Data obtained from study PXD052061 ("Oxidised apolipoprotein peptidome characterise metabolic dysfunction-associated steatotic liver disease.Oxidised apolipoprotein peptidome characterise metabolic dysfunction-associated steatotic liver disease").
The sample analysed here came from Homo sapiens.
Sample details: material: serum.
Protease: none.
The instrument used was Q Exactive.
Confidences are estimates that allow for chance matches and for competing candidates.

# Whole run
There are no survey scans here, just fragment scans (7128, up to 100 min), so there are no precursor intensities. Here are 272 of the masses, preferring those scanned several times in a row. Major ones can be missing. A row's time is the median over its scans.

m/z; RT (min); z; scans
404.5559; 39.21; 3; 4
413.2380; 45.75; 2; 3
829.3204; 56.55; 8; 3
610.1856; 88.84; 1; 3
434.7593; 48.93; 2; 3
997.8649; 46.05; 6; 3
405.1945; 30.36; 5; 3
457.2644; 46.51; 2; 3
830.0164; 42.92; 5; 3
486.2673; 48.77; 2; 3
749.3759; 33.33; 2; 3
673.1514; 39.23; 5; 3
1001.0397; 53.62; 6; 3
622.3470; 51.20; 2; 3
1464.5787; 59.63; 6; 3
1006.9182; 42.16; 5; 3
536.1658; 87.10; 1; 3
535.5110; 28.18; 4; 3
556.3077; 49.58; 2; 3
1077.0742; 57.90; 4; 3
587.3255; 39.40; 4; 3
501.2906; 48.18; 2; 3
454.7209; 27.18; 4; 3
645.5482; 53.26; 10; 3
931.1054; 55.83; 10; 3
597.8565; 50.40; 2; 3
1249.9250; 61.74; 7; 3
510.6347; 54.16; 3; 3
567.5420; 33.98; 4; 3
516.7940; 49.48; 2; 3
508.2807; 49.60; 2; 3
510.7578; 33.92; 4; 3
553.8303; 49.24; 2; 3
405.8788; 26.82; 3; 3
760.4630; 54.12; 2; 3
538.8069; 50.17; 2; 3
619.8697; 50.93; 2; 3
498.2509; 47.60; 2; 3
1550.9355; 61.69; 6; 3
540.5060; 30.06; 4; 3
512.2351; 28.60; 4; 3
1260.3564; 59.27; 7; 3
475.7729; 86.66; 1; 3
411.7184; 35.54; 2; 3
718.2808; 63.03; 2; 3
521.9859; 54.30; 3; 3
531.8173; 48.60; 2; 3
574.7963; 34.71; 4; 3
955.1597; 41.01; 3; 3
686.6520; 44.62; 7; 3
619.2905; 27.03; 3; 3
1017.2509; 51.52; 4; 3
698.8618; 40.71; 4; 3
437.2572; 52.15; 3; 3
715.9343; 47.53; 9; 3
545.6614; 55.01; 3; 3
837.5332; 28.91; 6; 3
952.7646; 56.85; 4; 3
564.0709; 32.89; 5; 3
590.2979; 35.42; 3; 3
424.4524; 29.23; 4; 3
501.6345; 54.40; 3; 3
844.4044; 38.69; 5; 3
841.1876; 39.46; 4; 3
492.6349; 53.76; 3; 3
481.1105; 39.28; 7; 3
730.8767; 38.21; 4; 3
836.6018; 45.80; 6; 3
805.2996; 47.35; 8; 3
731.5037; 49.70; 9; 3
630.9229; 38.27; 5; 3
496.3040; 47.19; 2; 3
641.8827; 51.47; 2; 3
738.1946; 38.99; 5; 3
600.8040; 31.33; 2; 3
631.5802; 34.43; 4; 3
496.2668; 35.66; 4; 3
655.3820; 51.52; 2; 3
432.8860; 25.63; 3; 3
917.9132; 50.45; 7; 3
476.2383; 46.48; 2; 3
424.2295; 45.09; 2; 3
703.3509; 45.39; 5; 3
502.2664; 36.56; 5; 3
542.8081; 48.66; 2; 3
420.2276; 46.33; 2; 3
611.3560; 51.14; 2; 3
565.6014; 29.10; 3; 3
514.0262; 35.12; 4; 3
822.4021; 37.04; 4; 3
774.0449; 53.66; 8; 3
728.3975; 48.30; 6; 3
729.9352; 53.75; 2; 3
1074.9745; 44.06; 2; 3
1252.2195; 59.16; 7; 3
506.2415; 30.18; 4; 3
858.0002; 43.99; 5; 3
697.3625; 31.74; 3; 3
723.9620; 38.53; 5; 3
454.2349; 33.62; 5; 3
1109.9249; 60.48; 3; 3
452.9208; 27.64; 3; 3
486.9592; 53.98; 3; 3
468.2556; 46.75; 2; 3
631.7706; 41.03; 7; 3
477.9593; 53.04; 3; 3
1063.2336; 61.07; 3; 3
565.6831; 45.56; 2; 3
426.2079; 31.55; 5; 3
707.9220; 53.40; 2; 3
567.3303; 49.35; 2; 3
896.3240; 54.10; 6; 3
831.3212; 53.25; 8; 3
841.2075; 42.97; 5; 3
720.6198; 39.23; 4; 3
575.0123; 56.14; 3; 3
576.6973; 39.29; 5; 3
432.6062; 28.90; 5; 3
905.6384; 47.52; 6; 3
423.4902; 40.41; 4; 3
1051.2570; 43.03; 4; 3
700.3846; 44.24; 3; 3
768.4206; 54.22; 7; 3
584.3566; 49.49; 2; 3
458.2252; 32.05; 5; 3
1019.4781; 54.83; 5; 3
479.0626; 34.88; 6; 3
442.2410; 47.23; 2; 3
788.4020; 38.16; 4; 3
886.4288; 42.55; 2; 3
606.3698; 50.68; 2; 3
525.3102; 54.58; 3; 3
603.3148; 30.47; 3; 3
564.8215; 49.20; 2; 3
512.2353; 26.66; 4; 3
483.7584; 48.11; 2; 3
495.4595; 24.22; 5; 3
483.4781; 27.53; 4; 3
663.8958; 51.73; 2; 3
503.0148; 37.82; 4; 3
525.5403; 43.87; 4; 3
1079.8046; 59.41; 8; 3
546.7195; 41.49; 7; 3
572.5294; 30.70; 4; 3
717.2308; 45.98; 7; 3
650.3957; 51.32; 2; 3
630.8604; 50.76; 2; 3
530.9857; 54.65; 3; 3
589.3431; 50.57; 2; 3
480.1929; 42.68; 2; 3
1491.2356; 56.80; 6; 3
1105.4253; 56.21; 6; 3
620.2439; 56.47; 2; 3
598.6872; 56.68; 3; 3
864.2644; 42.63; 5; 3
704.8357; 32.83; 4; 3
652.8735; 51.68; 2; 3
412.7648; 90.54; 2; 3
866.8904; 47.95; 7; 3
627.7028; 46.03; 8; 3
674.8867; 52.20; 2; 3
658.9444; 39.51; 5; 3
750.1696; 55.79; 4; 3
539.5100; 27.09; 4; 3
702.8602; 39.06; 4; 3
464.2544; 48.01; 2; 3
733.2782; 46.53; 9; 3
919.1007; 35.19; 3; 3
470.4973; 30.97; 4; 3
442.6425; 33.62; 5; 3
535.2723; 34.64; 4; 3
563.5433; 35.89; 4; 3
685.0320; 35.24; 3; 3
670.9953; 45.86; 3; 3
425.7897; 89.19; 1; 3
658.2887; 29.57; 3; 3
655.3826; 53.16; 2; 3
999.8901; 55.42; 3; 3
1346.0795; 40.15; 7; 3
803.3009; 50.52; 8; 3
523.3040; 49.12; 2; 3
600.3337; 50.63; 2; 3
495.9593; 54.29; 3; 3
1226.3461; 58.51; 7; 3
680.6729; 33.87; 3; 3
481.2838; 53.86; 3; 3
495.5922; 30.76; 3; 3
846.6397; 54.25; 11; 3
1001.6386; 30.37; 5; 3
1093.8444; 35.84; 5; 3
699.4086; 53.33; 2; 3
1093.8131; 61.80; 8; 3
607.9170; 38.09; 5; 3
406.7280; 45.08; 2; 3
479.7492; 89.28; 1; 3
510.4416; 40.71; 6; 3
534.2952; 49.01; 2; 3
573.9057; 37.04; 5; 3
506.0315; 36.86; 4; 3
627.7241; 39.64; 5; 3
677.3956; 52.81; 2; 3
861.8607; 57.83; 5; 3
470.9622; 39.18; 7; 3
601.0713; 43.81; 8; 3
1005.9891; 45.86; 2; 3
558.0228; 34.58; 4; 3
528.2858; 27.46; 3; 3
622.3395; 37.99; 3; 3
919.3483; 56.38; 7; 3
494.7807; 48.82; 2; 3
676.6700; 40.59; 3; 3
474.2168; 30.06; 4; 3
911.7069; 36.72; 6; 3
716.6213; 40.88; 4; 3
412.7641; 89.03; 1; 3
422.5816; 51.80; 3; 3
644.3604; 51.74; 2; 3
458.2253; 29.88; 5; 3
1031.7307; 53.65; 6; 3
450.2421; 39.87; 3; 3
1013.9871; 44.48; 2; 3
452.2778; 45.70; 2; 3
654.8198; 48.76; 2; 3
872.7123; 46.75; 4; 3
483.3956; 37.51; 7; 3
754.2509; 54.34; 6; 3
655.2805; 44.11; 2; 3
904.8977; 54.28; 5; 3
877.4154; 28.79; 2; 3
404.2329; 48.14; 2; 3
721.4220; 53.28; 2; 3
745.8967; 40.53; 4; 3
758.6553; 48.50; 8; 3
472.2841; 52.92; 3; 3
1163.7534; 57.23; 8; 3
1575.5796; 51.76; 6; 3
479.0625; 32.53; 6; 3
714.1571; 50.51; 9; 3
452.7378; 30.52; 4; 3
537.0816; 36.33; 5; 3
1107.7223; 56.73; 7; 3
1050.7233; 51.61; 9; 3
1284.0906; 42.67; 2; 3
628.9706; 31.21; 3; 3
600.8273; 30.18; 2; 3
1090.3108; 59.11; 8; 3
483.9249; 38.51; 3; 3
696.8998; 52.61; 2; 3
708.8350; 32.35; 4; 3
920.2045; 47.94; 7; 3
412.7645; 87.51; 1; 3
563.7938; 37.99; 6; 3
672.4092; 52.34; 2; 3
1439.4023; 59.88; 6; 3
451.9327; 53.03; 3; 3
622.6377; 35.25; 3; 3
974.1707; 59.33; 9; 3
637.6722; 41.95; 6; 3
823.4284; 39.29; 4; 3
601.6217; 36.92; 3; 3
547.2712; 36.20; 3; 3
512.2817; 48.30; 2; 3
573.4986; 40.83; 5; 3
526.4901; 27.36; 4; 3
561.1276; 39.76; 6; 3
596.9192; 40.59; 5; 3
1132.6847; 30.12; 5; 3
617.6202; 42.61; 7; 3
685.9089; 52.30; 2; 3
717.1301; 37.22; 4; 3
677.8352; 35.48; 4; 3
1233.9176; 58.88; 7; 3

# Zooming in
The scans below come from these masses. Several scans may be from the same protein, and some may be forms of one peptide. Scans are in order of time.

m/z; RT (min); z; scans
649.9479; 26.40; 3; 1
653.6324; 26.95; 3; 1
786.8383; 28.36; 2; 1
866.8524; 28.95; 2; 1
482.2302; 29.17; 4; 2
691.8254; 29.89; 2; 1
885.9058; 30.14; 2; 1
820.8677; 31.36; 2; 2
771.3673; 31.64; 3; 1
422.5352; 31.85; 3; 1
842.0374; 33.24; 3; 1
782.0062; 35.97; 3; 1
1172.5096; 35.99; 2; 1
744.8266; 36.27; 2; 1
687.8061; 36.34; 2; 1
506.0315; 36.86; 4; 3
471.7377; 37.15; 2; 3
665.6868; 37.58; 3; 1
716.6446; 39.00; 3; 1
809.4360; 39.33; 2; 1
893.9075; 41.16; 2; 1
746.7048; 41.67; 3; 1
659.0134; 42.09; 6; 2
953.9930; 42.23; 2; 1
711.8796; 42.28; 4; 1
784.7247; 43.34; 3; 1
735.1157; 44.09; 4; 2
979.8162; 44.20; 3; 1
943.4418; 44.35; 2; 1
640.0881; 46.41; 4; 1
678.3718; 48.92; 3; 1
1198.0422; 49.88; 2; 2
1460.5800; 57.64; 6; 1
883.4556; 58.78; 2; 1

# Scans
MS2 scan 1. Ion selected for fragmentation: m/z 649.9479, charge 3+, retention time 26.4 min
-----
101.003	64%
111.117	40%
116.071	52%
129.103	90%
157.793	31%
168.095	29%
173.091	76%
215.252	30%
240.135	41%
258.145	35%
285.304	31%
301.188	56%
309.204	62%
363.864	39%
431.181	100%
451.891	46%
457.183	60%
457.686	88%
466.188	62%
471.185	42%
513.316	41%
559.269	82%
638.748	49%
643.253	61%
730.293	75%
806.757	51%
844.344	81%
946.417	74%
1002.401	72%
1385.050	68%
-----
Hits:
- RC[+57.0215]NPDSNSANC[+57.0215]LEEKGP 0.99
Peak assignments: 116.071 is y1 | 173.091 is y2 | 301.188 is y3 | 559.269 is y5 | 946.417 is y8 | 431.181 is b3 | 643.253 is b5 | 730.293 is b6 | 844.344 is b7 | 466.188 is b8++ | 1002.401 is b9 | 638.748 is b11++ | 457.183 is b8-H2O++ | 240.135 is internal EK-H2O | 258.145 is internal EK

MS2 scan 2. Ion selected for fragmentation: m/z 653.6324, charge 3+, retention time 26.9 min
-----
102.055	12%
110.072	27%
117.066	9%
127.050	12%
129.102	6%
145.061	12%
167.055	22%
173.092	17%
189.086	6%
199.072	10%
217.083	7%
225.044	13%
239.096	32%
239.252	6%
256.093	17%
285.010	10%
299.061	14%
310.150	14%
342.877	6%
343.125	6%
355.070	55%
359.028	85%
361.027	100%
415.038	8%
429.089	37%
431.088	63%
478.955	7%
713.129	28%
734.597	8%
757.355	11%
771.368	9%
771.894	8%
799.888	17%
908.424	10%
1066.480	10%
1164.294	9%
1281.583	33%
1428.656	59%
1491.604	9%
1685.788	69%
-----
Hits:
- GSESGIFTNTKESSSHHPG 0.99
Peak assignments: 173.092 is y2 | 310.150 is y3 | 1066.480 is y10 | 1281.583 is y12 | 1428.656 is y13 | 771.368 is y14++ | 799.888 is y15++ | 1685.788 is y16 | 145.061 is b2 | 127.050 is b2-H2O | 256.093 is b3-H2O | 343.125 is b4-H2O | 117.066 is a2 | 102.055 is E immonium | 110.072 is H immonium

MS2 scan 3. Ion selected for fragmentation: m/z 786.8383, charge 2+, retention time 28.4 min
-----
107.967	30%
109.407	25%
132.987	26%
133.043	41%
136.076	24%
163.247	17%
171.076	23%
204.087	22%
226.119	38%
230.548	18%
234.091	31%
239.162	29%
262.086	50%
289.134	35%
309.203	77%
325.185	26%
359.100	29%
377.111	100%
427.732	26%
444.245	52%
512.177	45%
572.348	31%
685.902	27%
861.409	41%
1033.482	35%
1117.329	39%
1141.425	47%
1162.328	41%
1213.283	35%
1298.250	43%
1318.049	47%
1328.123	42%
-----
Hits:
- C[+57.0215]TDYTAEC[+57.0215]KPQVT 0.99
Peak assignments: 444.245 is y4 | 572.348 is y5 | 861.409 is y7 | 1033.482 is y9 | 262.086 is b2 | 377.111 is b3 | 359.100 is b3-H2O | 133.043 is a1 | 234.091 is a2 | 325.185 is internal PQV | 136.076 is Y immonium

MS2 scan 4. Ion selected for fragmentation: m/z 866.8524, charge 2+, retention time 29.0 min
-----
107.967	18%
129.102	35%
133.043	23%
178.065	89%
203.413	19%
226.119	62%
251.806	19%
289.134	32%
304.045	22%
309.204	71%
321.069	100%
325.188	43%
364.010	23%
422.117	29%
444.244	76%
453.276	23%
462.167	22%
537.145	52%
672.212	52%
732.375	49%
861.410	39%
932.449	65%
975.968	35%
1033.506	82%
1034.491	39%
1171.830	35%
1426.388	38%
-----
Compared with scan 3, this peptide measures about 160.03 Da heavier. The peaks in common include that scan's y4, y7 and y9. Shifted by that mass: scan 3's b2 to 422.117 (b3 here), b3 to 537.145 (b4 here), y5 to 732.375 (y6 here).
Hits:
- C[+57.0215]C[+57.0215]TDYTAEC[+57.0215]KPQVT 0.99
Peak assignments: 444.244 is y4 | 732.375 is y6 | 861.410 is y7 | 932.449 is y8 | 1033.506 is y9 | 321.069 is b2 | 422.117 is b3 | 537.145 is b4 | 133.043 is a1 | 226.119 is internal PQ | 289.134 is internal C[+57.0215]K | 325.188 is internal PQV | 462.167 is internal TAEC[+57.0215]

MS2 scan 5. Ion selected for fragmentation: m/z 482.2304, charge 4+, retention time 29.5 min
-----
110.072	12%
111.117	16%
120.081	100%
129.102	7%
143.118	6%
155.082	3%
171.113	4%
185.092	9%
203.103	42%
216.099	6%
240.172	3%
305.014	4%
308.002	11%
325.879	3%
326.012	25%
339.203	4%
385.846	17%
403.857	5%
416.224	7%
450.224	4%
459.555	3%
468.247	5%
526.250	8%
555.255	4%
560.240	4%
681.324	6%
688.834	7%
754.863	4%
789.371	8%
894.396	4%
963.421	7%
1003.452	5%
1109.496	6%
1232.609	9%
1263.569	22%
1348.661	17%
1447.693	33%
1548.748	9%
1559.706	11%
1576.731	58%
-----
Hits:
- TNTKESSSHHPGIAEFPS 0.90
Peak assignments: 203.103 is y2 | 216.099 is b2 | 1109.496 is b10 | 555.255 is b10++ | 1263.569 is b12 | 688.834 is b13++ | 459.555 is b13+++ | 1447.693 is b14 | 1576.731 is b15 | 526.250 is b15+++ | 185.092 is y2-H2O | 1559.706 is b15-NH3 | 1548.748 is a15 | 143.118 is internal GI-CO | 155.082 is internal PG | 171.113 is internal GI | 339.203 is internal PGIA | 468.247 is internal PGIAE | 110.072 is H immonium | 120.081 is F immonium

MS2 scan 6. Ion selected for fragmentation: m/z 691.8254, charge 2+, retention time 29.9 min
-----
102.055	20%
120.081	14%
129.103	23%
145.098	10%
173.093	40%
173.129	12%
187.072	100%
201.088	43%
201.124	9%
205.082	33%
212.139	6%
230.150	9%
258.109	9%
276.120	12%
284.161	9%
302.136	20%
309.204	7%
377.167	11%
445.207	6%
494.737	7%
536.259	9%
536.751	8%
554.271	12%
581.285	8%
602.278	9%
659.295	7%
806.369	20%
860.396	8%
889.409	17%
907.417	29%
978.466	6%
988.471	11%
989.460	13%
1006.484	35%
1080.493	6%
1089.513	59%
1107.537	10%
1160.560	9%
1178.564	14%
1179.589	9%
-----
Hits:
- TKENEGFTVTAEG 0.99
Peak assignments: 205.082 is y2 | 276.120 is y3 | 377.167 is y4 | 230.150 is b2 | 602.278 is b5 | 659.295 is b6 | 806.369 is b7 | 907.417 is b8 | 1006.484 is b9 | 1107.537 is b10 | 554.271 is b10++ | 1178.564 is b11 | 187.072 is y2-H2O | 258.109 is y3-H2O | 212.139 is b2-H2O | 889.409 is b8-H2O | 445.207 is b8-H2O++ | 988.471 is b9-H2O | 989.460 is b9-NH3 | 494.737 is b9-H2O++ | 1089.513 is b10-H2O | 1160.560 is b11-H2O | 145.098 is internal TA-CO | 173.093 is internal TA | 173.129 is internal TV-CO | 201.088 is internal AE | 201.124 is internal TV | 302.136 is internal TAE | 102.055 is E immonium | 120.081 is F immonium

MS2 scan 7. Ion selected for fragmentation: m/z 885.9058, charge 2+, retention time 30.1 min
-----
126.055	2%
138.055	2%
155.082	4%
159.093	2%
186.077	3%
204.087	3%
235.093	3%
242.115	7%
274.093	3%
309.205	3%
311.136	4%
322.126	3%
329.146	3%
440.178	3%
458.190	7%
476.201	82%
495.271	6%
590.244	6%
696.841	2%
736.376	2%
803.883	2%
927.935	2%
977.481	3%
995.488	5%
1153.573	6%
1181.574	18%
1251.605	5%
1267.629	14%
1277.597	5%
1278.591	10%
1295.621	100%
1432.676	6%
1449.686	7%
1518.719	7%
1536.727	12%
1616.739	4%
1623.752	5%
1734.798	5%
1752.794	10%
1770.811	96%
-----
Hits:
- PGSPRPGSTGTWNPGSSE 0.99
Peak assignments: 235.093 is y2 | 322.126 is y3 | 476.201 is y5 | 590.244 is y6 | 1616.739 is y16 | 155.082 is b2 | 242.115 is b3 | 495.271 is b5 | 736.376 is b8 | 995.488 is b11 | 1181.574 is b12 | 1295.621 is b13 | 696.841 is b14++ | 1449.686 is b15 | 1536.727 is b16 | 1623.752 is b17 | 458.190 is y5-H2O | 977.481 is b11-H2O | 1277.597 is b13-H2O | 1278.591 is b13-NH3 | 1432.676 is b15-NH3 | 1518.719 is b16-H2O | 1153.573 is a12 | 1267.629 is a13 | 1770.811 is precursor | 329.146 is internal PGSS | 159.093 is W immonium

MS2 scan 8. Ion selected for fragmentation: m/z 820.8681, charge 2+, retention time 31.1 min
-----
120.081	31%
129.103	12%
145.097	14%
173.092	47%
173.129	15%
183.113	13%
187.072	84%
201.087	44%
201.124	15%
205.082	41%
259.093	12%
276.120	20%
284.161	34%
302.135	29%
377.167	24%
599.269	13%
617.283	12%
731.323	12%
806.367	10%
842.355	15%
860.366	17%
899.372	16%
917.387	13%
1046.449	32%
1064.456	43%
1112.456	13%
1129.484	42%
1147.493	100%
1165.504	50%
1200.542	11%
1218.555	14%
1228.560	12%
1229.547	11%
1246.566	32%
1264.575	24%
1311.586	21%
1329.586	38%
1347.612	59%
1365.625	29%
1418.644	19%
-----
Relative to scan 6, the neutral mass is about 258.09 Da heavier. The peaks in common include that scan's y2, y3 and y4. Shifted by that mass: that scan's b5 to 860.366 (b7 here), b6 to 917.387 (b8 here), b7 to 1064.456 (b9 here), b8 to 1165.504 (b10 here), b9 to 1264.575 (b11 here).
Hits:
- EETKENEGFTVTAEG 0.99
Peak assignments: 205.082 is y2 | 276.120 is y3 | 377.167 is y4 | 259.093 is b2 | 617.283 is b5 | 731.323 is b6 | 860.366 is b7 | 917.387 is b8 | 1064.456 is b9 | 1165.504 is b10 | 1264.575 is b11 | 1365.625 is b12 | 187.072 is y2-H2O | 599.269 is b5-H2O | 842.355 is b7-H2O | 899.372 is b8-H2O | 1046.449 is b9-H2O | 1147.493 is b10-H2O | 1246.566 is b11-H2O | 1347.612 is b12-H2O | 1418.644 is b13-H2O | 145.097 is internal TA-CO | 173.092 is internal TA | 173.129 is internal TV-CO | 183.113 is internal TV-H2O | 201.087 is internal AE | 201.124 is internal TV | 302.135 is internal TAE | 120.081 is F immonium

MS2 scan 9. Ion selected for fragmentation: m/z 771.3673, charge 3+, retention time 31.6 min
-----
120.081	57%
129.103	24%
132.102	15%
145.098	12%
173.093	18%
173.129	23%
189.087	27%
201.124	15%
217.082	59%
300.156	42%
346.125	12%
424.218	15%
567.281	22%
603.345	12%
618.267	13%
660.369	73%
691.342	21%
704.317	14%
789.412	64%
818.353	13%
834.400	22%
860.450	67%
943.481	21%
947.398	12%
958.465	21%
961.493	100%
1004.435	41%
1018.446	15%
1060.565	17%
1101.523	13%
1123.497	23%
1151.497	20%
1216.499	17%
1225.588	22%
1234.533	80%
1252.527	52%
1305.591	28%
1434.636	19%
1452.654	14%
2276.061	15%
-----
Hits:
- SEETKENEGFTVTAEGKGQGTL 0.99
Peak assignments: 132.102 is y1 | 603.345 is y6 | 660.369 is y7 | 789.412 is y8 | 860.450 is y9 | 961.493 is y10 | 1060.565 is y11 | 217.082 is b2 | 346.125 is b3 | 704.317 is b6 | 818.353 is b7 | 947.398 is b8 | 1151.497 is b10 | 1252.527 is b11 | 1452.654 is b13 | 943.481 is y10-H2O | 1234.533 is b11-H2O | 1434.636 is b13-H2O | 189.087 is a2 | 1123.497 is a10 | 145.098 is internal TA-CO | 173.093 is internal TA | 173.129 is internal TV-CO | 201.124 is internal TV | 120.081 is F immonium

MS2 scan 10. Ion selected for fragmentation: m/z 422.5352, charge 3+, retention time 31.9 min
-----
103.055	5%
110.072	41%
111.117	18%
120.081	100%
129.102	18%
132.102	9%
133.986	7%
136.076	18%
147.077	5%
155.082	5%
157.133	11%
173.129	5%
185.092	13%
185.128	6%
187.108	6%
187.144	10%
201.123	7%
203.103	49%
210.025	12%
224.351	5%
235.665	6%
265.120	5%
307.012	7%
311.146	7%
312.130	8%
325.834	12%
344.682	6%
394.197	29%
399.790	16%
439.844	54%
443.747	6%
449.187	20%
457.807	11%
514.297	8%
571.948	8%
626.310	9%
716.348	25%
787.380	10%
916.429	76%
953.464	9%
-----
Relative to scan 5, this peptide measures about 660.31 Da lighter. Recurring here: that scan's y2. Moved by the same mass: that scan's b10 to 449.187 (b4 here), b14 to 787.380 (b8 here), b15 to 916.429 (b9 here).
Hits:
- SSHHPGIAEFPS 0.99
Peak assignments: 203.103 is y2 | 312.130 is b3 | 449.187 is b4 | 716.348 is b7 | 787.380 is b8 | 394.197 is b8++ | 916.429 is b9 | 185.092 is y2-H2O | 147.077 is a2 | 155.082 is internal PG | 157.133 is internal IA-CO | 185.128 is internal IA | 110.072 is H immonium | 120.081 is F immonium

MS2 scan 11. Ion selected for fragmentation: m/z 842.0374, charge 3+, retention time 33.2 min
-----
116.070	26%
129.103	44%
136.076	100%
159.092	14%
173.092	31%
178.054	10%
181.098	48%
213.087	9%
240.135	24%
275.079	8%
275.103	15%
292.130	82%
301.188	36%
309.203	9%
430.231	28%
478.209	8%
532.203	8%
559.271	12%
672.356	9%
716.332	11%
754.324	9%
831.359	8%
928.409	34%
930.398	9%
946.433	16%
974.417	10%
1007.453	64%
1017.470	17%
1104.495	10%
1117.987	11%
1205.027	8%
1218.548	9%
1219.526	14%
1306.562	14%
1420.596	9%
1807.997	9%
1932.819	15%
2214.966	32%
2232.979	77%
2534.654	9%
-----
Compared with scan 1, the neutral mass is about 576.27 Da heavier. Shared peaks include scan 1's y1, y2, y3, y5 and y8. Shifted by that mass, divided by the ion's charge: scan 1's b3 to 1007.453 (b7 here), b5 to 1219.526 (b9 here), b6 to 1306.562 (b10 here), b7 to 1420.596 (b11 here), b8++ to 754.324 (b12++ here).
Hits:
- YQWVRC[+57.0215]NPDSNSANC[+57.0215]LEEKGP 0.99
Peak assignments: 116.070 is y1 | 173.092 is y2 | 301.188 is y3 | 430.231 is y4 | 559.271 is y5 | 672.356 is y6 | 946.433 is y8 | 1017.470 is y9 | 1218.548 is y11 | 974.417 is y17++ | 2232.979 is y19 | 292.130 is b2 | 478.209 is b3 | 1007.453 is b7 | 1104.495 is b8 | 1219.526 is b9 | 1306.562 is b10 | 1420.596 is b11 | 754.324 is b12++ | 1205.027 is b20++ | 928.409 is y8-H2O | 2214.966 is y19-H2O | 275.103 is b2-NH3 | 213.087 is internal PD | 275.079 is internal C[+57.0215]N | 136.076 is Y immonium | 159.092 is W immonium

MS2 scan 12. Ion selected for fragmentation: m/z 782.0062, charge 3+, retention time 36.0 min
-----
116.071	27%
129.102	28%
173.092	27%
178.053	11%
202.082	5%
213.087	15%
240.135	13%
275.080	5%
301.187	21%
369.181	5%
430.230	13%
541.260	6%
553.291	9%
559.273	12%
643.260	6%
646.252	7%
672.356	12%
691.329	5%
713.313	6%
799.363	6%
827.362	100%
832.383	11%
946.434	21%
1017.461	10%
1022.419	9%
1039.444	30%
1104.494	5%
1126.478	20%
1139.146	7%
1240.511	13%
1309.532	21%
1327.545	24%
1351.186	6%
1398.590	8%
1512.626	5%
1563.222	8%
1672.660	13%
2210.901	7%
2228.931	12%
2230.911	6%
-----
Compared with scan 11, this peptide measures about 180.09 Da lighter. Recurring here: that scan's y1, y2, y3, y4, y5, y6, y8 and y9. Moved by the same mass: that scan's b7 to 827.362 (b6 here), b9 to 1039.444 (b8 here), b10 to 1126.478 (b9 here), b11 to 1240.511 (b10 here).
Hits:
- [-17.0265]-QWVRC[+57.0215]NPDSNSANC[+57.0215]LEEKGP 0.99
Peak assignments: 116.071 is y1 | 173.092 is y2 | 301.187 is y3 | 430.230 is y4 | 559.273 is y5 | 672.356 is y6 | 832.383 is y7 | 946.434 is y8 | 1017.461 is y9 | 1104.494 is y10 | 553.291 is b4 | 713.313 is b5 | 827.362 is b6 | 1039.444 is b8 | 1126.478 is b9 | 1240.511 is b10 | 1327.545 is b11 | 1398.590 is b12 | 1512.626 is b13 | 1672.660 is b14 | 1022.419 is b17++ | 2228.931 is b19 | 541.260 is y5-H2O | 1309.532 is b11-H2O | 2210.901 is b19-H2O | 799.363 is a6 | 202.082 is internal SN | 213.087 is internal PD | 275.080 is internal C[+57.0215]N

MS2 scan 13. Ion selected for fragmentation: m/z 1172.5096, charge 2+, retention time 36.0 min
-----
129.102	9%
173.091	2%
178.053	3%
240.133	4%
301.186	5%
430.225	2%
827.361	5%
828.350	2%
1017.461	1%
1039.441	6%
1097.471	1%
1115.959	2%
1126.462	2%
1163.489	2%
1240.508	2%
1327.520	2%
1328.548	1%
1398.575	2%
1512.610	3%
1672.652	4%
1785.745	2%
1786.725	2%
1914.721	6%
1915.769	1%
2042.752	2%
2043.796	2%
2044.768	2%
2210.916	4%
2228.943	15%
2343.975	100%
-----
Same neutral mass as scan 12, at another charge and at about the same time. Shared peaks include that scan's b12, b13, b14, b19, y2, y3, y4 and y9.
Hits:
- [-17.0265]-QWVRC[+57.0215]NPDSNSANC[+57.0215]LEEKGP 0.99
Peak assignments: 173.091 is y2 | 301.186 is y3 | 430.225 is y4 | 1017.461 is y9 | 827.361 is b6 | 1039.441 is b8 | 1126.462 is b9 | 1240.508 is b10 | 1327.520 is b11 | 1398.575 is b12 | 1512.610 is b13 | 1672.652 is b14 | 1785.745 is b15 | 2043.796 is b17 | 2228.943 is b19 | 2210.916 is b19-H2O | 1163.489 is precursor-H2O++

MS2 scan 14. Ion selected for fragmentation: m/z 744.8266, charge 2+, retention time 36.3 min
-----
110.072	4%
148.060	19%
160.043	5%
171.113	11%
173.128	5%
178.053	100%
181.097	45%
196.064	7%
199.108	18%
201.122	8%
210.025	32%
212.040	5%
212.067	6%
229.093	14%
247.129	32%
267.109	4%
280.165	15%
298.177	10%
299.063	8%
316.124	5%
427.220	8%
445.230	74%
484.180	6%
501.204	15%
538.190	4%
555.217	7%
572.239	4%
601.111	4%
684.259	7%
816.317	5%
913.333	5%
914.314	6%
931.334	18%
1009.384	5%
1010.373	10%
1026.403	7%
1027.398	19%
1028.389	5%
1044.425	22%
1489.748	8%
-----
Hits:
- NNSNAAEDDLPTVE 0.99
Peak assignments: 148.060 is y1 | 247.129 is y2 | 445.230 is y4 | 229.093 is b2 | 316.124 is b3 | 501.204 is b5 | 572.239 is b6 | 816.317 is b8 | 931.334 is b9 | 1044.425 is b10 | 427.220 is y4-H2O | 212.067 is b2-NH3 | 484.180 is b5-NH3 | 555.217 is b6-NH3 | 684.259 is b7-NH3 | 913.333 is b9-H2O | 914.314 is b9-NH3 | 1026.403 is b10-H2O | 1027.398 is b10-NH3 | 171.113 is internal PT-CO | 173.128 is internal TV-CO | 181.097 is internal PT-H2O | 199.108 is internal PT | 201.122 is internal TV | 280.165 is internal PTV-H2O | 298.177 is internal PTV

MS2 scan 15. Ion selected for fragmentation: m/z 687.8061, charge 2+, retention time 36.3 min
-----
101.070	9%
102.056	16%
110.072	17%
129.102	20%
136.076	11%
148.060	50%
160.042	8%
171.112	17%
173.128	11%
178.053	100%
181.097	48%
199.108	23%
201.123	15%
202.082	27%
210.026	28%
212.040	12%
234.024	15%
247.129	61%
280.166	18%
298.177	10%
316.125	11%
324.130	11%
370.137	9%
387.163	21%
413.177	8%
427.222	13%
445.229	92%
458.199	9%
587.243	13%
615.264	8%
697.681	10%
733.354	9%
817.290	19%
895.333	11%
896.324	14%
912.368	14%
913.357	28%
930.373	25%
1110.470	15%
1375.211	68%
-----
Relative to scan 14, this peptide measures about 114.04 Da lighter. Recurring here: scan 14's y1, y2 and y4. Shifted by that mass: that scan's b3 to 202.082 (b2 here), b5 to 387.163 (b4 here), b6 to 458.199 (b5 here), b9 to 817.290 (b8 here), b10 to 930.373 (b9 here).
Hits:
- NSNAAEDDLPTVE 0.99
Peak assignments: 148.060 is y1 | 247.129 is y2 | 445.229 is y4 | 202.082 is b2 | 316.125 is b3 | 387.163 is b4 | 458.199 is b5 | 587.243 is b6 | 817.290 is b8 | 930.373 is b9 | 427.222 is y4-H2O | 370.137 is b4-NH3 | 912.368 is b9-H2O | 913.357 is b9-NH3 | 1110.470 is b11-H2O | 171.112 is internal PT-CO | 173.128 is internal TV-CO | 181.097 is internal PT-H2O | 199.108 is internal PT | 201.123 is internal TV | 280.166 is internal PTV-H2O | 298.177 is internal PTV | 102.056 is E immonium

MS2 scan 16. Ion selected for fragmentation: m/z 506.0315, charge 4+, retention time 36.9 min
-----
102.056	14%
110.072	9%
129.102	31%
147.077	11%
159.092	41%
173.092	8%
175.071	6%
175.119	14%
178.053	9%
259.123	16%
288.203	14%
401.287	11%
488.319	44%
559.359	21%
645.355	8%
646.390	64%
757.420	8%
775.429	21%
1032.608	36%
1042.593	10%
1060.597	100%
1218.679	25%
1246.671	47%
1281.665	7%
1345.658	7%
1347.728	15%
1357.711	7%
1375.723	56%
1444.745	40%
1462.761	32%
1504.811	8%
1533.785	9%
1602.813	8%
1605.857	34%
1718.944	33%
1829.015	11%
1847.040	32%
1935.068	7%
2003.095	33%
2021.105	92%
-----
Hits:
- SSKITHRIHWESASLLR 0.99
Peak assignments: 175.119 is y1 | 288.203 is y2 | 401.287 is y3 | 488.319 is y4 | 559.359 is y5 | 646.390 is y6 | 775.429 is y7 | 1504.811 is y12 | 1605.857 is y13 | 1718.944 is y14 | 1847.040 is y15 | 645.355 is y16+++ | 175.071 is b2 | 1060.597 is b9 | 1246.671 is b10 | 1375.723 is b11 | 1462.761 is b12 | 1533.785 is b13 | 757.420 is y7-H2O | 1042.593 is b9-H2O | 1357.711 is b11-H2O | 1444.745 is b12-H2O | 1602.813 is b14-H2O | 147.077 is a2 | 1032.608 is a9 | 1218.679 is a10 | 1347.728 is a11 | 2021.105 is precursor | 102.056 is E immonium | 110.072 is H immonium | 159.092 is W immonium

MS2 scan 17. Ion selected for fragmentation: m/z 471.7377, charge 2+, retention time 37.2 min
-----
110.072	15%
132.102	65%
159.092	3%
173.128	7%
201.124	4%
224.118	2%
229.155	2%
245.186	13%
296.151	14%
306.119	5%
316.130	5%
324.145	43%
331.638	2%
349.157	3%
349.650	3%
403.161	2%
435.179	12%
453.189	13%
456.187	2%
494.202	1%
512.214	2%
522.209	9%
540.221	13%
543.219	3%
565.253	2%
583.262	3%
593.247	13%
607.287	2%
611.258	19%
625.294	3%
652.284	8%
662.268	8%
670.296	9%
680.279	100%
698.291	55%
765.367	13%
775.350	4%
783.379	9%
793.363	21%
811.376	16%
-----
Hits:
- HWESASLL 0.90
Peak assignments: 132.102 is y1 | 245.186 is y2 | 324.145 is b2 | 453.189 is b3 | 540.221 is b4 | 611.258 is b5 | 698.291 is b6 | 349.650 is b6++ | 811.376 is b7 | 435.179 is b3-H2O | 522.209 is b4-H2O | 593.247 is b5-H2O | 680.279 is b6-H2O | 793.363 is b7-H2O | 296.151 is a2 | 583.262 is a5 | 670.296 is a6 | 783.379 is a7 | 173.128 is internal SL-CO | 201.124 is internal SL | 316.130 is internal WE | 403.161 is internal WES | 110.072 is H immonium | 159.092 is W immonium

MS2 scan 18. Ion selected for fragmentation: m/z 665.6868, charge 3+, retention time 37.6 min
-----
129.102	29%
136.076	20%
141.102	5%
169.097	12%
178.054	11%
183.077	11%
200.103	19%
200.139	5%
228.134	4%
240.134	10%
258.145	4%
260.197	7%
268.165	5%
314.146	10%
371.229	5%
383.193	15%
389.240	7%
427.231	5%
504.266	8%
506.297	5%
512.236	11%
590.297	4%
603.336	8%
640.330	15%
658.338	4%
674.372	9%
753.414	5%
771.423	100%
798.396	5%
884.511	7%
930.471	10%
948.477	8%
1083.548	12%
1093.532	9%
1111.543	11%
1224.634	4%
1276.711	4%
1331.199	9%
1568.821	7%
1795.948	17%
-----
Hits:
- AQNLYEKTYLPAVDEKL 0.99
Peak assignments: 260.197 is y2 | 389.240 is y3 | 504.266 is y4 | 603.336 is y5 | 674.372 is y6 | 771.423 is y7 | 884.511 is y8 | 1276.711 is y11 | 1568.821 is y13 | 1795.948 is y15 | 200.103 is b2 | 314.146 is b3 | 427.231 is b4 | 590.297 is b5 | 948.477 is b8 | 1111.543 is b9 | 1224.634 is b10 | 371.229 is y3-H2O | 753.414 is y7-H2O | 183.077 is b2-NH3 | 930.471 is b8-H2O | 1093.532 is b9-H2O | 1083.548 is a9 | 141.102 is internal PA-CO | 169.097 is internal PA | 200.139 is internal NL-CO | 228.134 is internal NL | 240.134 is internal EK-H2O | 258.145 is internal EK | 268.165 is internal PAV | 383.193 is internal PAVD | 506.297 is internal KTYL | 512.236 is internal PAVDE | 640.330 is internal PAVDEK | 136.076 is Y immonium

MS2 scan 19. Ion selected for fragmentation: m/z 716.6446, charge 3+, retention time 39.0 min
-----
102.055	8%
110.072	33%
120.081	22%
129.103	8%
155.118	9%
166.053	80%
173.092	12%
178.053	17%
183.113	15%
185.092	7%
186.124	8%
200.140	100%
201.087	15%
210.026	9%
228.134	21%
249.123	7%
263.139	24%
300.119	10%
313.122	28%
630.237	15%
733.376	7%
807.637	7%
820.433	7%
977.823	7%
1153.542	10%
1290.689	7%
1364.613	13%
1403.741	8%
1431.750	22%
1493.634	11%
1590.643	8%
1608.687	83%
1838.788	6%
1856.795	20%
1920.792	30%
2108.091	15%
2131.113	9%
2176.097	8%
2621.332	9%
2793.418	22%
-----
Hits:
- NLPSDSQDLGQHGLEEDFM[+15.9949] 0.60
- something else 0.40
Peak assignments: 166.053 is y1 | 313.122 is y2 | 1920.792 is y17 | 228.134 is b2 | 249.123 is y2-CH4SO | 1856.795 is y17-CH4SO | 200.140 is a2 | 185.092 is internal PS | 300.119 is internal PSD | 630.237 is internal PSDSQD | 102.055 is E immonium | 110.072 is H immonium | 120.081 is F immonium

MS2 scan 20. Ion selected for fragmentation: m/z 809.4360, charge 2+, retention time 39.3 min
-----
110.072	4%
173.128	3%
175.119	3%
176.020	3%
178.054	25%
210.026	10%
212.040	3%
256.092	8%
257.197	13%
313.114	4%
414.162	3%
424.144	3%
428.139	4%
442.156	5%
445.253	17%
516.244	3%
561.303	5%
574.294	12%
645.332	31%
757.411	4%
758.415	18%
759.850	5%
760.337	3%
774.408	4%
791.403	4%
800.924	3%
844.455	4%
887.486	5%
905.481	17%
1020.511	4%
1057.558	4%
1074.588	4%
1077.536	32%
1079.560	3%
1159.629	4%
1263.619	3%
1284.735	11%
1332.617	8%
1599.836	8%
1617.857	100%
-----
Hits:
- [-17.0265]-QFSLGSKINVKVGGNS 0.90
Peak assignments: 561.303 is y6 | 774.408 is y8 | 887.486 is y9 | 1159.629 is y12 | 516.244 is b5 | 844.455 is b8 | 1057.558 is b10 | 1284.735 is b12 | 800.924 is precursor-NH3++ | 1617.857 is precursor

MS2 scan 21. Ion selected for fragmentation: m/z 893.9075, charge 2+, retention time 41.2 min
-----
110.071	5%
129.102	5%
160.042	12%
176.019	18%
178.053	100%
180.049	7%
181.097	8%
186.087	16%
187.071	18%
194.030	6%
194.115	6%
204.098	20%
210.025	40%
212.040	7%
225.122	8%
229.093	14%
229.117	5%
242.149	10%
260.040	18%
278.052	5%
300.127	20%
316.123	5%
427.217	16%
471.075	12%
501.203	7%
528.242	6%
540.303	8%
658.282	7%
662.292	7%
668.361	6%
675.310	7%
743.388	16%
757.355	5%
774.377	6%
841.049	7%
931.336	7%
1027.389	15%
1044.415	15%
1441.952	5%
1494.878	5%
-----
Against scan 14, the neutral mass is about 298.16 Da heavier. Shared peaks include scan 14's b2, b3, b5, b9 and b10. Moved by the same mass: that scan's y4 to 743.388 (y7 here).
Hits:
- NNSNAAEDDLPTVELQG 0.90
Peak assignments: 204.098 is y2 | 743.388 is y7 | 229.093 is b2 | 316.123 is b3 | 501.203 is b5 | 931.336 is b9 | 1044.415 is b10 | 186.087 is y2-H2O | 187.071 is y2-NH3 | 1027.389 is b10-NH3 | 427.217 is internal DLPT | 540.303 is internal PTVEL | 668.361 is internal PTVELQ

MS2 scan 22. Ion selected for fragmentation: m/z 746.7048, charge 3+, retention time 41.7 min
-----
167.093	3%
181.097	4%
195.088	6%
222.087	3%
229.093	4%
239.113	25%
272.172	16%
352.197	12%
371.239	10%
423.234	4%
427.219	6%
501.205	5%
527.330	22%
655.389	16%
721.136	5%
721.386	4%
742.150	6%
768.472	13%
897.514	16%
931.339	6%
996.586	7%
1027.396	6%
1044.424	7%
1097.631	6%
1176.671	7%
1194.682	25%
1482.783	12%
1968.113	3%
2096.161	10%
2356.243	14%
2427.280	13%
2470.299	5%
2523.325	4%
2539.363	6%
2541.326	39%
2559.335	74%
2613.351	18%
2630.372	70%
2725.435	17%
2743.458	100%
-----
Relative to scan 21, the neutral mass is about 451.29 Da heavier. The peaks in common include scan 21's b2, b5, b9 and b10. Shifted by that mass: scan 21's y2 to 655.389 (y6 here), y7 to 1194.682 (y11 here).
Hits:
- NNSNAAEDDLPTVELQGVVPR 0.99
Peak assignments: 272.172 is y2 | 371.239 is y3 | 527.330 is y5 | 655.389 is y6 | 768.472 is y7 | 897.514 is y8 | 996.586 is y9 | 1097.631 is y10 | 1194.682 is y11 | 229.093 is b2 | 501.205 is b5 | 931.339 is b9 | 1044.424 is b10 | 1176.671 is y11-H2O | 1027.396 is b10-NH3 | 427.219 is internal DLPT

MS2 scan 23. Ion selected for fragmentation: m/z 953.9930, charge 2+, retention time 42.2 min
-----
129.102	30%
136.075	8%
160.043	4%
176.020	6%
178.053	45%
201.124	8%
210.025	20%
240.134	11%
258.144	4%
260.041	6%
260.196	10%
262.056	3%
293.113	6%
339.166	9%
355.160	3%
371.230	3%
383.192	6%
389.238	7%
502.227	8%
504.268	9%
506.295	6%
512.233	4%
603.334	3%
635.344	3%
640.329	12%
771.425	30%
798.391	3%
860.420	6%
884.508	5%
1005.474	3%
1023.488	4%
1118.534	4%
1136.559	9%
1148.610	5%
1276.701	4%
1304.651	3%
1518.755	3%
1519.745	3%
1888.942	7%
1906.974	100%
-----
Against scan 18, the neutral mass is about 88.07 Da lighter. Recurring here: that scan's y2, y3, y4, y5, y7, y8 and y11. Shifted by that mass: that scan's b4 to 339.166 (b3 here), b5 to 502.227 (b4 here), b8 to 860.420 (b7 here), b9 to 1023.488 (b8 here), b10 to 1136.559 (b9 here).
Hits:
- [-17.0265]-QNLYEKTYLPAVDEKL 0.99
Peak assignments: 260.196 is y2 | 389.238 is y3 | 504.268 is y4 | 603.334 is y5 | 771.425 is y7 | 884.508 is y8 | 1148.610 is y10 | 1276.701 is y11 | 339.166 is b3 | 502.227 is b4 | 860.420 is b7 | 1023.488 is b8 | 512.233 is b8++ | 1136.559 is b9 | 1304.651 is b11 | 1518.755 is b13 | 371.230 is y3-H2O | 1005.474 is b8-H2O | 1118.534 is b9-H2O | 1906.974 is precursor | 383.192 is internal PAVD | 506.295 is internal KTYL | 640.329 is internal PAVDEK | 136.075 is Y immonium

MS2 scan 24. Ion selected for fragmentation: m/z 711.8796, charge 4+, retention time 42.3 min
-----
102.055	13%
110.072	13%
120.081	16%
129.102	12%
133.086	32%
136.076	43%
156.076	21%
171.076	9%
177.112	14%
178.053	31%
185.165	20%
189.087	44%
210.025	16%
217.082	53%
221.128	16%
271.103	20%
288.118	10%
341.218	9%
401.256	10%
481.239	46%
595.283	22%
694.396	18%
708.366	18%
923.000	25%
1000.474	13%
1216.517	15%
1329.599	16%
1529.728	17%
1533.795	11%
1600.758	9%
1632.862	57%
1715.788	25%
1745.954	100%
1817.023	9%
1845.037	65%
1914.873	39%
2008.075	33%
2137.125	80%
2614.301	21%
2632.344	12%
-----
Hits:
- VLQIEKEGAIHREELVYELNPLDH 0.90
Peak assignments: 156.076 is y1 | 271.103 is y2 | 481.239 is y4 | 595.283 is y5 | 708.366 is y6 | 1000.474 is y8 | 2632.344 is y22 | 341.218 is b3 | 1632.862 is b14 | 1745.954 is b15 | 2008.075 is b17 | 2137.125 is b18 | 2614.301 is y22-H2O | 185.165 is a2 | 102.055 is E immonium | 110.072 is H immonium | 136.076 is Y immonium

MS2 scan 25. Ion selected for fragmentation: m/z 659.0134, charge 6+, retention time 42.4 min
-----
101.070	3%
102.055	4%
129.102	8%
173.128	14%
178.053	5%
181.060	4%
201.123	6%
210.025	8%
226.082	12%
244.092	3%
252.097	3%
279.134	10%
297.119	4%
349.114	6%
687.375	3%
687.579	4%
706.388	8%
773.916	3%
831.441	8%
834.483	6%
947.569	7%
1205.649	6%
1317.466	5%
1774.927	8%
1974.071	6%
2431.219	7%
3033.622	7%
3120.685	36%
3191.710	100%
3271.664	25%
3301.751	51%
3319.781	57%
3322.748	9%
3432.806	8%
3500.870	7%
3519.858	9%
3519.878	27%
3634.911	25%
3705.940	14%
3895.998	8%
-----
Hits: unknown

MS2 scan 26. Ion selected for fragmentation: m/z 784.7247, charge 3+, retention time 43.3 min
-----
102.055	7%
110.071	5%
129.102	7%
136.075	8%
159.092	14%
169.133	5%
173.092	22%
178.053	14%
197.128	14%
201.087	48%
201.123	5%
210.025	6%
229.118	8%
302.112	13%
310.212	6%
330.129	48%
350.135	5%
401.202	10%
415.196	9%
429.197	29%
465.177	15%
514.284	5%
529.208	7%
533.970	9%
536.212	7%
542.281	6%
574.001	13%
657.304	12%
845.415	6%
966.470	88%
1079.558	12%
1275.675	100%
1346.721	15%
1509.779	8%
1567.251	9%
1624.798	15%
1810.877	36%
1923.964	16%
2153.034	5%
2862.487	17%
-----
Hits:
- AEEVIWDYAPVIPANMDKKY 0.99
Peak assignments: 966.470 is y8 | 1079.558 is y9 | 1275.675 is y11 | 1346.721 is y12 | 1509.779 is y13 | 1624.798 is y14 | 1810.877 is y15 | 1923.964 is y16 | 201.087 is b2 | 330.129 is b3 | 429.197 is b4 | 542.281 is b5 | 173.092 is a2 | 401.202 is a4 | 514.284 is a5 | 169.133 is internal PV-CO | 197.128 is internal PV | 201.123 is internal EV-CO | 229.118 is internal EV | 302.112 is internal WD | 310.212 is internal PVI | 350.135 is internal DYA | 415.196 is internal IWD | 465.177 is internal WDY | 529.208 is internal PANMD | 536.212 is internal WDYA | 657.304 is internal PANMDK | 102.055 is E immonium | 136.075 is Y immonium | 159.092 is W immonium

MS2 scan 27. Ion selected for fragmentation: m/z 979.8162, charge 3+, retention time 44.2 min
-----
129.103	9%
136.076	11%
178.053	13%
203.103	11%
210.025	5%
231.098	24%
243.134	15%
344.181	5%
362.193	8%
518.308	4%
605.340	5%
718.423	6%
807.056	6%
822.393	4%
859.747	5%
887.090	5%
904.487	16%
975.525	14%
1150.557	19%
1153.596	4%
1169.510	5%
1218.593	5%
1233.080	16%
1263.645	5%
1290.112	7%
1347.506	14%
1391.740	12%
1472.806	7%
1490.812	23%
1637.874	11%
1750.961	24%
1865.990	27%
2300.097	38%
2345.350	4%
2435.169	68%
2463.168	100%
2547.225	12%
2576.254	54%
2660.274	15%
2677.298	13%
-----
Hits:
- TRFISLGEAC[+57.0215]KKVFLDC[+57.0215]C[+57.0215]NYITEL 0.99
Peak assignments: 362.193 is y3 | 518.308 is b4 | 605.340 is b5 | 718.423 is b6 | 904.487 is b8 | 975.525 is b9 | 1263.645 is b11 | 1391.740 is b12 | 1490.812 is b13 | 1637.874 is b14 | 1750.961 is b15 | 1865.990 is b16 | 2300.097 is b19 | 1150.557 is b19++ | 2463.168 is b20 | 2576.254 is b21 | 2677.298 is b22 | 243.134 is y2-H2O | 344.181 is y3-H2O | 1472.806 is b13-H2O | 2660.274 is b22-NH3 | 2435.169 is a20 | 203.103 is internal TE-CO | 231.098 is internal TE | 136.076 is Y immonium

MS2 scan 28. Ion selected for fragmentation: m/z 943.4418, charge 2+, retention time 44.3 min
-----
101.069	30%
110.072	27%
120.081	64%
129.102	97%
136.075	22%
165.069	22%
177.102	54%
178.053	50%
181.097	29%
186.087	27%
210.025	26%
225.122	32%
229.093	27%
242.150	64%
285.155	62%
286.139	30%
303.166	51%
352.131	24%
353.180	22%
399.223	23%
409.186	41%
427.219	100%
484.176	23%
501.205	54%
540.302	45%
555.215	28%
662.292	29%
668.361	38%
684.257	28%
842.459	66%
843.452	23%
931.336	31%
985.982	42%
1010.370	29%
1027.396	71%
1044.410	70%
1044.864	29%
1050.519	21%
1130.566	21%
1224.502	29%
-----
Against scan 21, the neutral mass is about 99.07 Da heavier. Shared peaks include scan 21's b2, b5 and b9. Moved by the same mass: that scan's y2 to 303.166 (y3 here), y7 to 842.459 (y8 here).
Hits:
- NNSNAAEDDLPTVELQGV 0.90
Peak assignments: 303.166 is y3 | 842.459 is y8 | 229.093 is b2 | 501.205 is b5 | 931.336 is b9 | 285.155 is y3-H2O | 286.139 is y3-NH3 | 399.223 is y4-NH3 | 484.176 is b5-NH3 | 555.215 is b6-NH3 | 684.257 is b7-NH3 | 1027.396 is b10-NH3 | 1224.502 is b12-H2O | 427.219 is internal DLPT | 540.302 is internal PTVEL | 668.361 is internal PTVELQ | 101.069 is Q immonium

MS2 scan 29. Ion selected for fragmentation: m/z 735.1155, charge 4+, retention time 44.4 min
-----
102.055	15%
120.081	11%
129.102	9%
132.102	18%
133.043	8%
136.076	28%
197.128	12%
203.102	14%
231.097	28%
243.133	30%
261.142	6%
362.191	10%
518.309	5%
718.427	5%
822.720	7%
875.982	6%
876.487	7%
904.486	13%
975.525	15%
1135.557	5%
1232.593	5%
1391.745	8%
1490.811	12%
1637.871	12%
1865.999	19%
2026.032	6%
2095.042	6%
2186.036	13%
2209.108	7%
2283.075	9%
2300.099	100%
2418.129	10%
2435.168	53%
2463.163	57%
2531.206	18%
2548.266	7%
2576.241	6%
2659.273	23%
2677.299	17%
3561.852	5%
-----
The same neutral mass as scan 27, at another charge and at about the same time. Shared peaks include that scan's b13, b14, b16, b19, b20, b21, b22 and y3.
Hits:
- TRFISLGEAC[+57.0215]KKVFLDC[+57.0215]C[+57.0215]NYITEL 0.99
Peak assignments: 132.102 is y1 | 261.142 is y2 | 362.191 is y3 | 518.309 is b4 | 718.427 is b6 | 904.486 is b8 | 975.525 is b9 | 1135.557 is b10 | 1391.745 is b12 | 1490.811 is b13 | 1637.871 is b14 | 875.982 is b15++ | 1865.999 is b16 | 2026.032 is b17 | 2186.036 is b18 | 2300.099 is b19 | 2463.163 is b20 | 2576.241 is b21 | 2677.299 is b22 | 243.133 is y2-H2O | 2283.075 is b19-NH3 | 2659.273 is b22-H2O | 2435.168 is a20 | 203.102 is internal TE-CO | 231.097 is internal TE | 102.055 is E immonium | 120.081 is F immonium | 133.043 is C(cam) immonium | 136.076 is Y immonium | 876.487 is b15++ iso1

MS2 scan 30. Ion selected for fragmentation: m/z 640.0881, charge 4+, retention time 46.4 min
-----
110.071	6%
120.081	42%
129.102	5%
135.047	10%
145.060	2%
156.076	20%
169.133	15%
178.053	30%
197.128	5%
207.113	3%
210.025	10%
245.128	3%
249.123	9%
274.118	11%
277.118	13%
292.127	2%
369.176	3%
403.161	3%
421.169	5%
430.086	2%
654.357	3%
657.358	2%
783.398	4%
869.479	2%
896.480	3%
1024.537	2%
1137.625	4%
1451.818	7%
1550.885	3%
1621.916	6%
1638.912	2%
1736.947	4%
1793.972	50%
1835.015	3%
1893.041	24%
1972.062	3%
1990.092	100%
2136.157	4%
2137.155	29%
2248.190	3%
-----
Hits:
- GSFEFPVGDAVSKVLQIEKEGAIH 0.99
Peak assignments: 156.076 is y1 | 654.357 is y6 | 783.398 is y7 | 896.480 is y8 | 1024.537 is y9 | 1137.625 is y10 | 1451.818 is y13 | 1550.885 is y14 | 1621.916 is y15 | 1736.947 is y16 | 1793.972 is y17 | 1893.041 is y18 | 1990.092 is y19 | 2137.155 is y20 | 145.060 is b2 | 292.127 is b3 | 421.169 is b4 | 2248.190 is y21-H2O | 274.118 is b3-H2O | 403.161 is b4-H2O | 169.133 is internal PV-CO | 197.128 is internal PV | 245.128 is internal FP | 249.123 is internal FE-CO | 277.118 is internal FE | 369.176 is internal PVGD | 110.071 is H immonium | 120.081 is F immonium

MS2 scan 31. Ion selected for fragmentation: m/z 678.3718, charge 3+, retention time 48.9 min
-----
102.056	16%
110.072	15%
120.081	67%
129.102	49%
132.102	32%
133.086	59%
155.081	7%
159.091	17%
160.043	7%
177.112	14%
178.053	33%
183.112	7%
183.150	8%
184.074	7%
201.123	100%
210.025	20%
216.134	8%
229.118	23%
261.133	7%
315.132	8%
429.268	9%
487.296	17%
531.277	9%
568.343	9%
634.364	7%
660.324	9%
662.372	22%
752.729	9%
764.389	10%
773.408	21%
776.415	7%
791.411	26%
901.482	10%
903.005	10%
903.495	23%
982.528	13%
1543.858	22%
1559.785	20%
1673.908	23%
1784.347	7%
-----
Hits:
- DLGPLTKAWFLESKDSLL 0.90
Peak assignments: 132.102 is y1 | 662.372 is y6 | 791.411 is y7 | 903.005 is y16++ | 229.118 is b2 | 982.528 is b9 | 773.408 is y7-H2O | 201.123 is a2 | 155.081 is internal GP | 216.134 is internal SK | 102.056 is E immonium | 120.081 is F immonium | 159.091 is W immonium

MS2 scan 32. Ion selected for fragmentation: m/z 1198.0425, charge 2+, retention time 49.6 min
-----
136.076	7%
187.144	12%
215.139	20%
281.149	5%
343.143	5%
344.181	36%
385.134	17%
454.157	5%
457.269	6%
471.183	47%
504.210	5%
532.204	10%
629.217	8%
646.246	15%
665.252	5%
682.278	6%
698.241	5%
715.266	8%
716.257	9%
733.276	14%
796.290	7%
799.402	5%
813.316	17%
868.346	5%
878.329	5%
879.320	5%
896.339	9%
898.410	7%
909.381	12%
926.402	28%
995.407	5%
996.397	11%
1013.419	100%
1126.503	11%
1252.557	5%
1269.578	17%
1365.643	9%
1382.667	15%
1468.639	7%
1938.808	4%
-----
Hits:
- TLEIPGNSDPNMIPDGDFNSYV 0.90
Peak assignments: 281.149 is y2 | 1013.419 is y9 | 1126.503 is y10 | 1468.639 is y13 | 1938.808 is y18 | 215.139 is b2 | 344.181 is b3 | 457.269 is b4 | 1269.578 is b12 | 1382.667 is b13 | 995.407 is y9-H2O | 996.397 is y9-NH3 | 1252.557 is b12-NH3 | 1365.643 is b13-NH3 | 187.144 is a2 | 343.143 is internal PNM | 385.134 is internal PDGD | 471.183 is internal PGNSD | 532.204 is internal PDGDF | 646.246 is internal PDGDFN | 136.076 is Y immonium

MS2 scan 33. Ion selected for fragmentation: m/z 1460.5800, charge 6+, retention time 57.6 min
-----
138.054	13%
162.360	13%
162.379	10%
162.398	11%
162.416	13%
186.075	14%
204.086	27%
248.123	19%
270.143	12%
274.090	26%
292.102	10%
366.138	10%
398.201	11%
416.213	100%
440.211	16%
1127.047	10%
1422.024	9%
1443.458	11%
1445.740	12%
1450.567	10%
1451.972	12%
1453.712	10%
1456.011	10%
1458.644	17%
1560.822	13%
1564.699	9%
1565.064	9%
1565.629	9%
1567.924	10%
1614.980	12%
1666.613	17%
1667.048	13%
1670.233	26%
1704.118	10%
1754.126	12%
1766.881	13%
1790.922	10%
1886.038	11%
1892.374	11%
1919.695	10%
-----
Hits: unidentified

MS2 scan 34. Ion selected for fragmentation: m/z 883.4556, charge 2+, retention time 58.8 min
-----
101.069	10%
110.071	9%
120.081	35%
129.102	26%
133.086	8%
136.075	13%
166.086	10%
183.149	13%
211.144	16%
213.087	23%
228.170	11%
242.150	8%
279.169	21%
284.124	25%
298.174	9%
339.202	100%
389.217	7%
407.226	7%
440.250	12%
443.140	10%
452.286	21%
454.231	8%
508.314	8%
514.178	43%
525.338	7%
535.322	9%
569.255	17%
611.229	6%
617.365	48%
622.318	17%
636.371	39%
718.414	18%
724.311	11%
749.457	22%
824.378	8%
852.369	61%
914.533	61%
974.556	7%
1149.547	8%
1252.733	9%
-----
Hits:
- DDPDAPLQPVTPLQLF 0.99
Peak assignments: 166.086 is y1 | 279.169 is y2 | 407.226 is y3 | 617.365 is y5 | 718.414 is y6 | 914.533 is y8 | 1252.733 is y11 | 443.140 is b4 | 514.178 is b5 | 611.229 is b6 | 724.311 is b7 | 852.369 is b8 | 1149.547 is b11 | 389.217 is y3-H2O | 824.378 is a8 | 183.149 is internal PL-CO | 211.144 is internal PL | 213.087 is internal DP | 242.150 is internal LQ | 284.124 is internal PDA | 298.174 is internal PVT | 339.202 is internal PLQ | 440.250 is internal TPLQ | 452.286 is internal PLQL | 508.314 is internal PVTPL | 535.322 is internal PLQPV | 622.318 is internal PDAPLQ | 636.371 is internal PLQPVT | 120.081 is F immonium

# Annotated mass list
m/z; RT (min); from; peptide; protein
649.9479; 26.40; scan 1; RC[+57.0215]NPDSNSANC[+57.0215]LEEKGP; SRGN
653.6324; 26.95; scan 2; GSESGIFTNTKESSSHHPG; FGA
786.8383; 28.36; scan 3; C[+57.0215]TDYTAEC[+57.0215]KPQVT; VTN
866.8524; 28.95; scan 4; C[+57.0215]C[+57.0215]TDYTAEC[+57.0215]KPQVT; VTN
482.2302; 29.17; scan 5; TNTKESSSHHPGIAEFPS; FGA
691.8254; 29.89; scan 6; TKENEGFTVTAEG; C3
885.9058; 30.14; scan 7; PGSPRPGSTGTWNPGSSE; FGA
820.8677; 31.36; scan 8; EETKENEGFTVTAEG; C3
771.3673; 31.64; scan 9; SEETKENEGFTVTAEGKGQGTL; C3
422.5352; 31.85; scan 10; SSHHPGIAEFPS; FGA
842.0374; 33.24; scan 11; YQWVRC[+57.0215]NPDSNSANC[+57.0215]LEEKGP; SRGN
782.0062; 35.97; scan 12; [-17.0265]-QWVRC[+57.0215]NPDSNSANC[+57.0215]LEEKGP; SRGN
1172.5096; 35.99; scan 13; [-17.0265]-QWVRC[+57.0215]NPDSNSANC[+57.0215]LEEKGP; SRGN
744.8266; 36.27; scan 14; NNSNAAEDDLPTVE; F13A1
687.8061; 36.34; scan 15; NSNAAEDDLPTVE; F13A1
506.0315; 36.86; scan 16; SSKITHRIHWESASLLR; C3
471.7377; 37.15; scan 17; HWESASLL; C3
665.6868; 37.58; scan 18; AQNLYEKTYLPAVDEKL; APOC2
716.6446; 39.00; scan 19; NLPSDSQDLGQHGLEEDFM[+15.9949] (uncertain); SRGN, if the peptide is right
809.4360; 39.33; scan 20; [-17.0265]-QFSLGSKINVKVGGNS; C4A (or a close relative)
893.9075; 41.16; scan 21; NNSNAAEDDLPTVELQG; F13A1
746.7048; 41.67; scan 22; NNSNAAEDDLPTVELQGVVPR; F13A1
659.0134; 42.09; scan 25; unknown; -
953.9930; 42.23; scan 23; [-17.0265]-QNLYEKTYLPAVDEKL; APOC2
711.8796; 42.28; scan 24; VLQIEKEGAIHREELVYELNPLDH; C4A (or a close relative)
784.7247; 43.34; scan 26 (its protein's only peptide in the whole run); AEEVIWDYAPVIPANMDKKY; F5 (rests on one peptide)
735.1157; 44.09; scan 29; TRFISLGEAC[+57.0215]KKVFLDC[+57.0215]C[+57.0215]NYITEL; C3
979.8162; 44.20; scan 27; TRFISLGEAC[+57.0215]KKVFLDC[+57.0215]C[+57.0215]NYITEL; C3
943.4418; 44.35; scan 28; NNSNAAEDDLPTVELQGV; F13A1
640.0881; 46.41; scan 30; GSFEFPVGDAVSKVLQIEKEGAIH; C4A (or a close relative)
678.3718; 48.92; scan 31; DLGPLTKAWFLESKDSLL; APOC4
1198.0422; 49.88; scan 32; TLEIPGNSDPNMIPDGDFNSYV; C4A (or a close relative)
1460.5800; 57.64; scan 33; unknown; -
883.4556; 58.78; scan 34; DDPDAPLQPVTPLQLF; C4A (or a close relative)

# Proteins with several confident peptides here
- Scans 1, 11, 12 and 13: 3 peptides of Serglycin (SRGN, P10124). These scans cover residues 35-55 of its 158 residues. Scan 19 may belong here too.
- Scans 2, 5, 7 and 10: 4 peptides of Fibrinogen alpha chain (FGA, P02671). These scans cover residues 349-366 and 548-572 of its 866 residues.
- Scans 3 and 4: 2 peptides of Vitronectin (VTN, P04004). These scans cover residues 50-63 of its 478 residues.
- Scans 6, 8, 9, 16, 17, 27 and 29: 6 peptides of Complement C3 (C3, P01024). These scans cover residues 711-734 and 1304-1342 of its 1663 residues.
- Scans 14, 15, 21, 22 and 28: 5 peptides of Coagulation factor XIII A chain (F13A1, P00488). These scans cover residues 18-38 of its 732 residues.
- Scans 18 and 23: 2 peptides of Apolipoprotein C-II (APOC2, P02655). These scans cover residues 55-71 of its 101 residues.
- Scans 20, 24, 30, 32 and 34: 5 peptides of Complement C4-A (C4A, P0C0L4). These scans cover residues 917-953, 957-978, 1359-1374 and 1429-1444 of its 1744 residues. Each could also come from a close relative.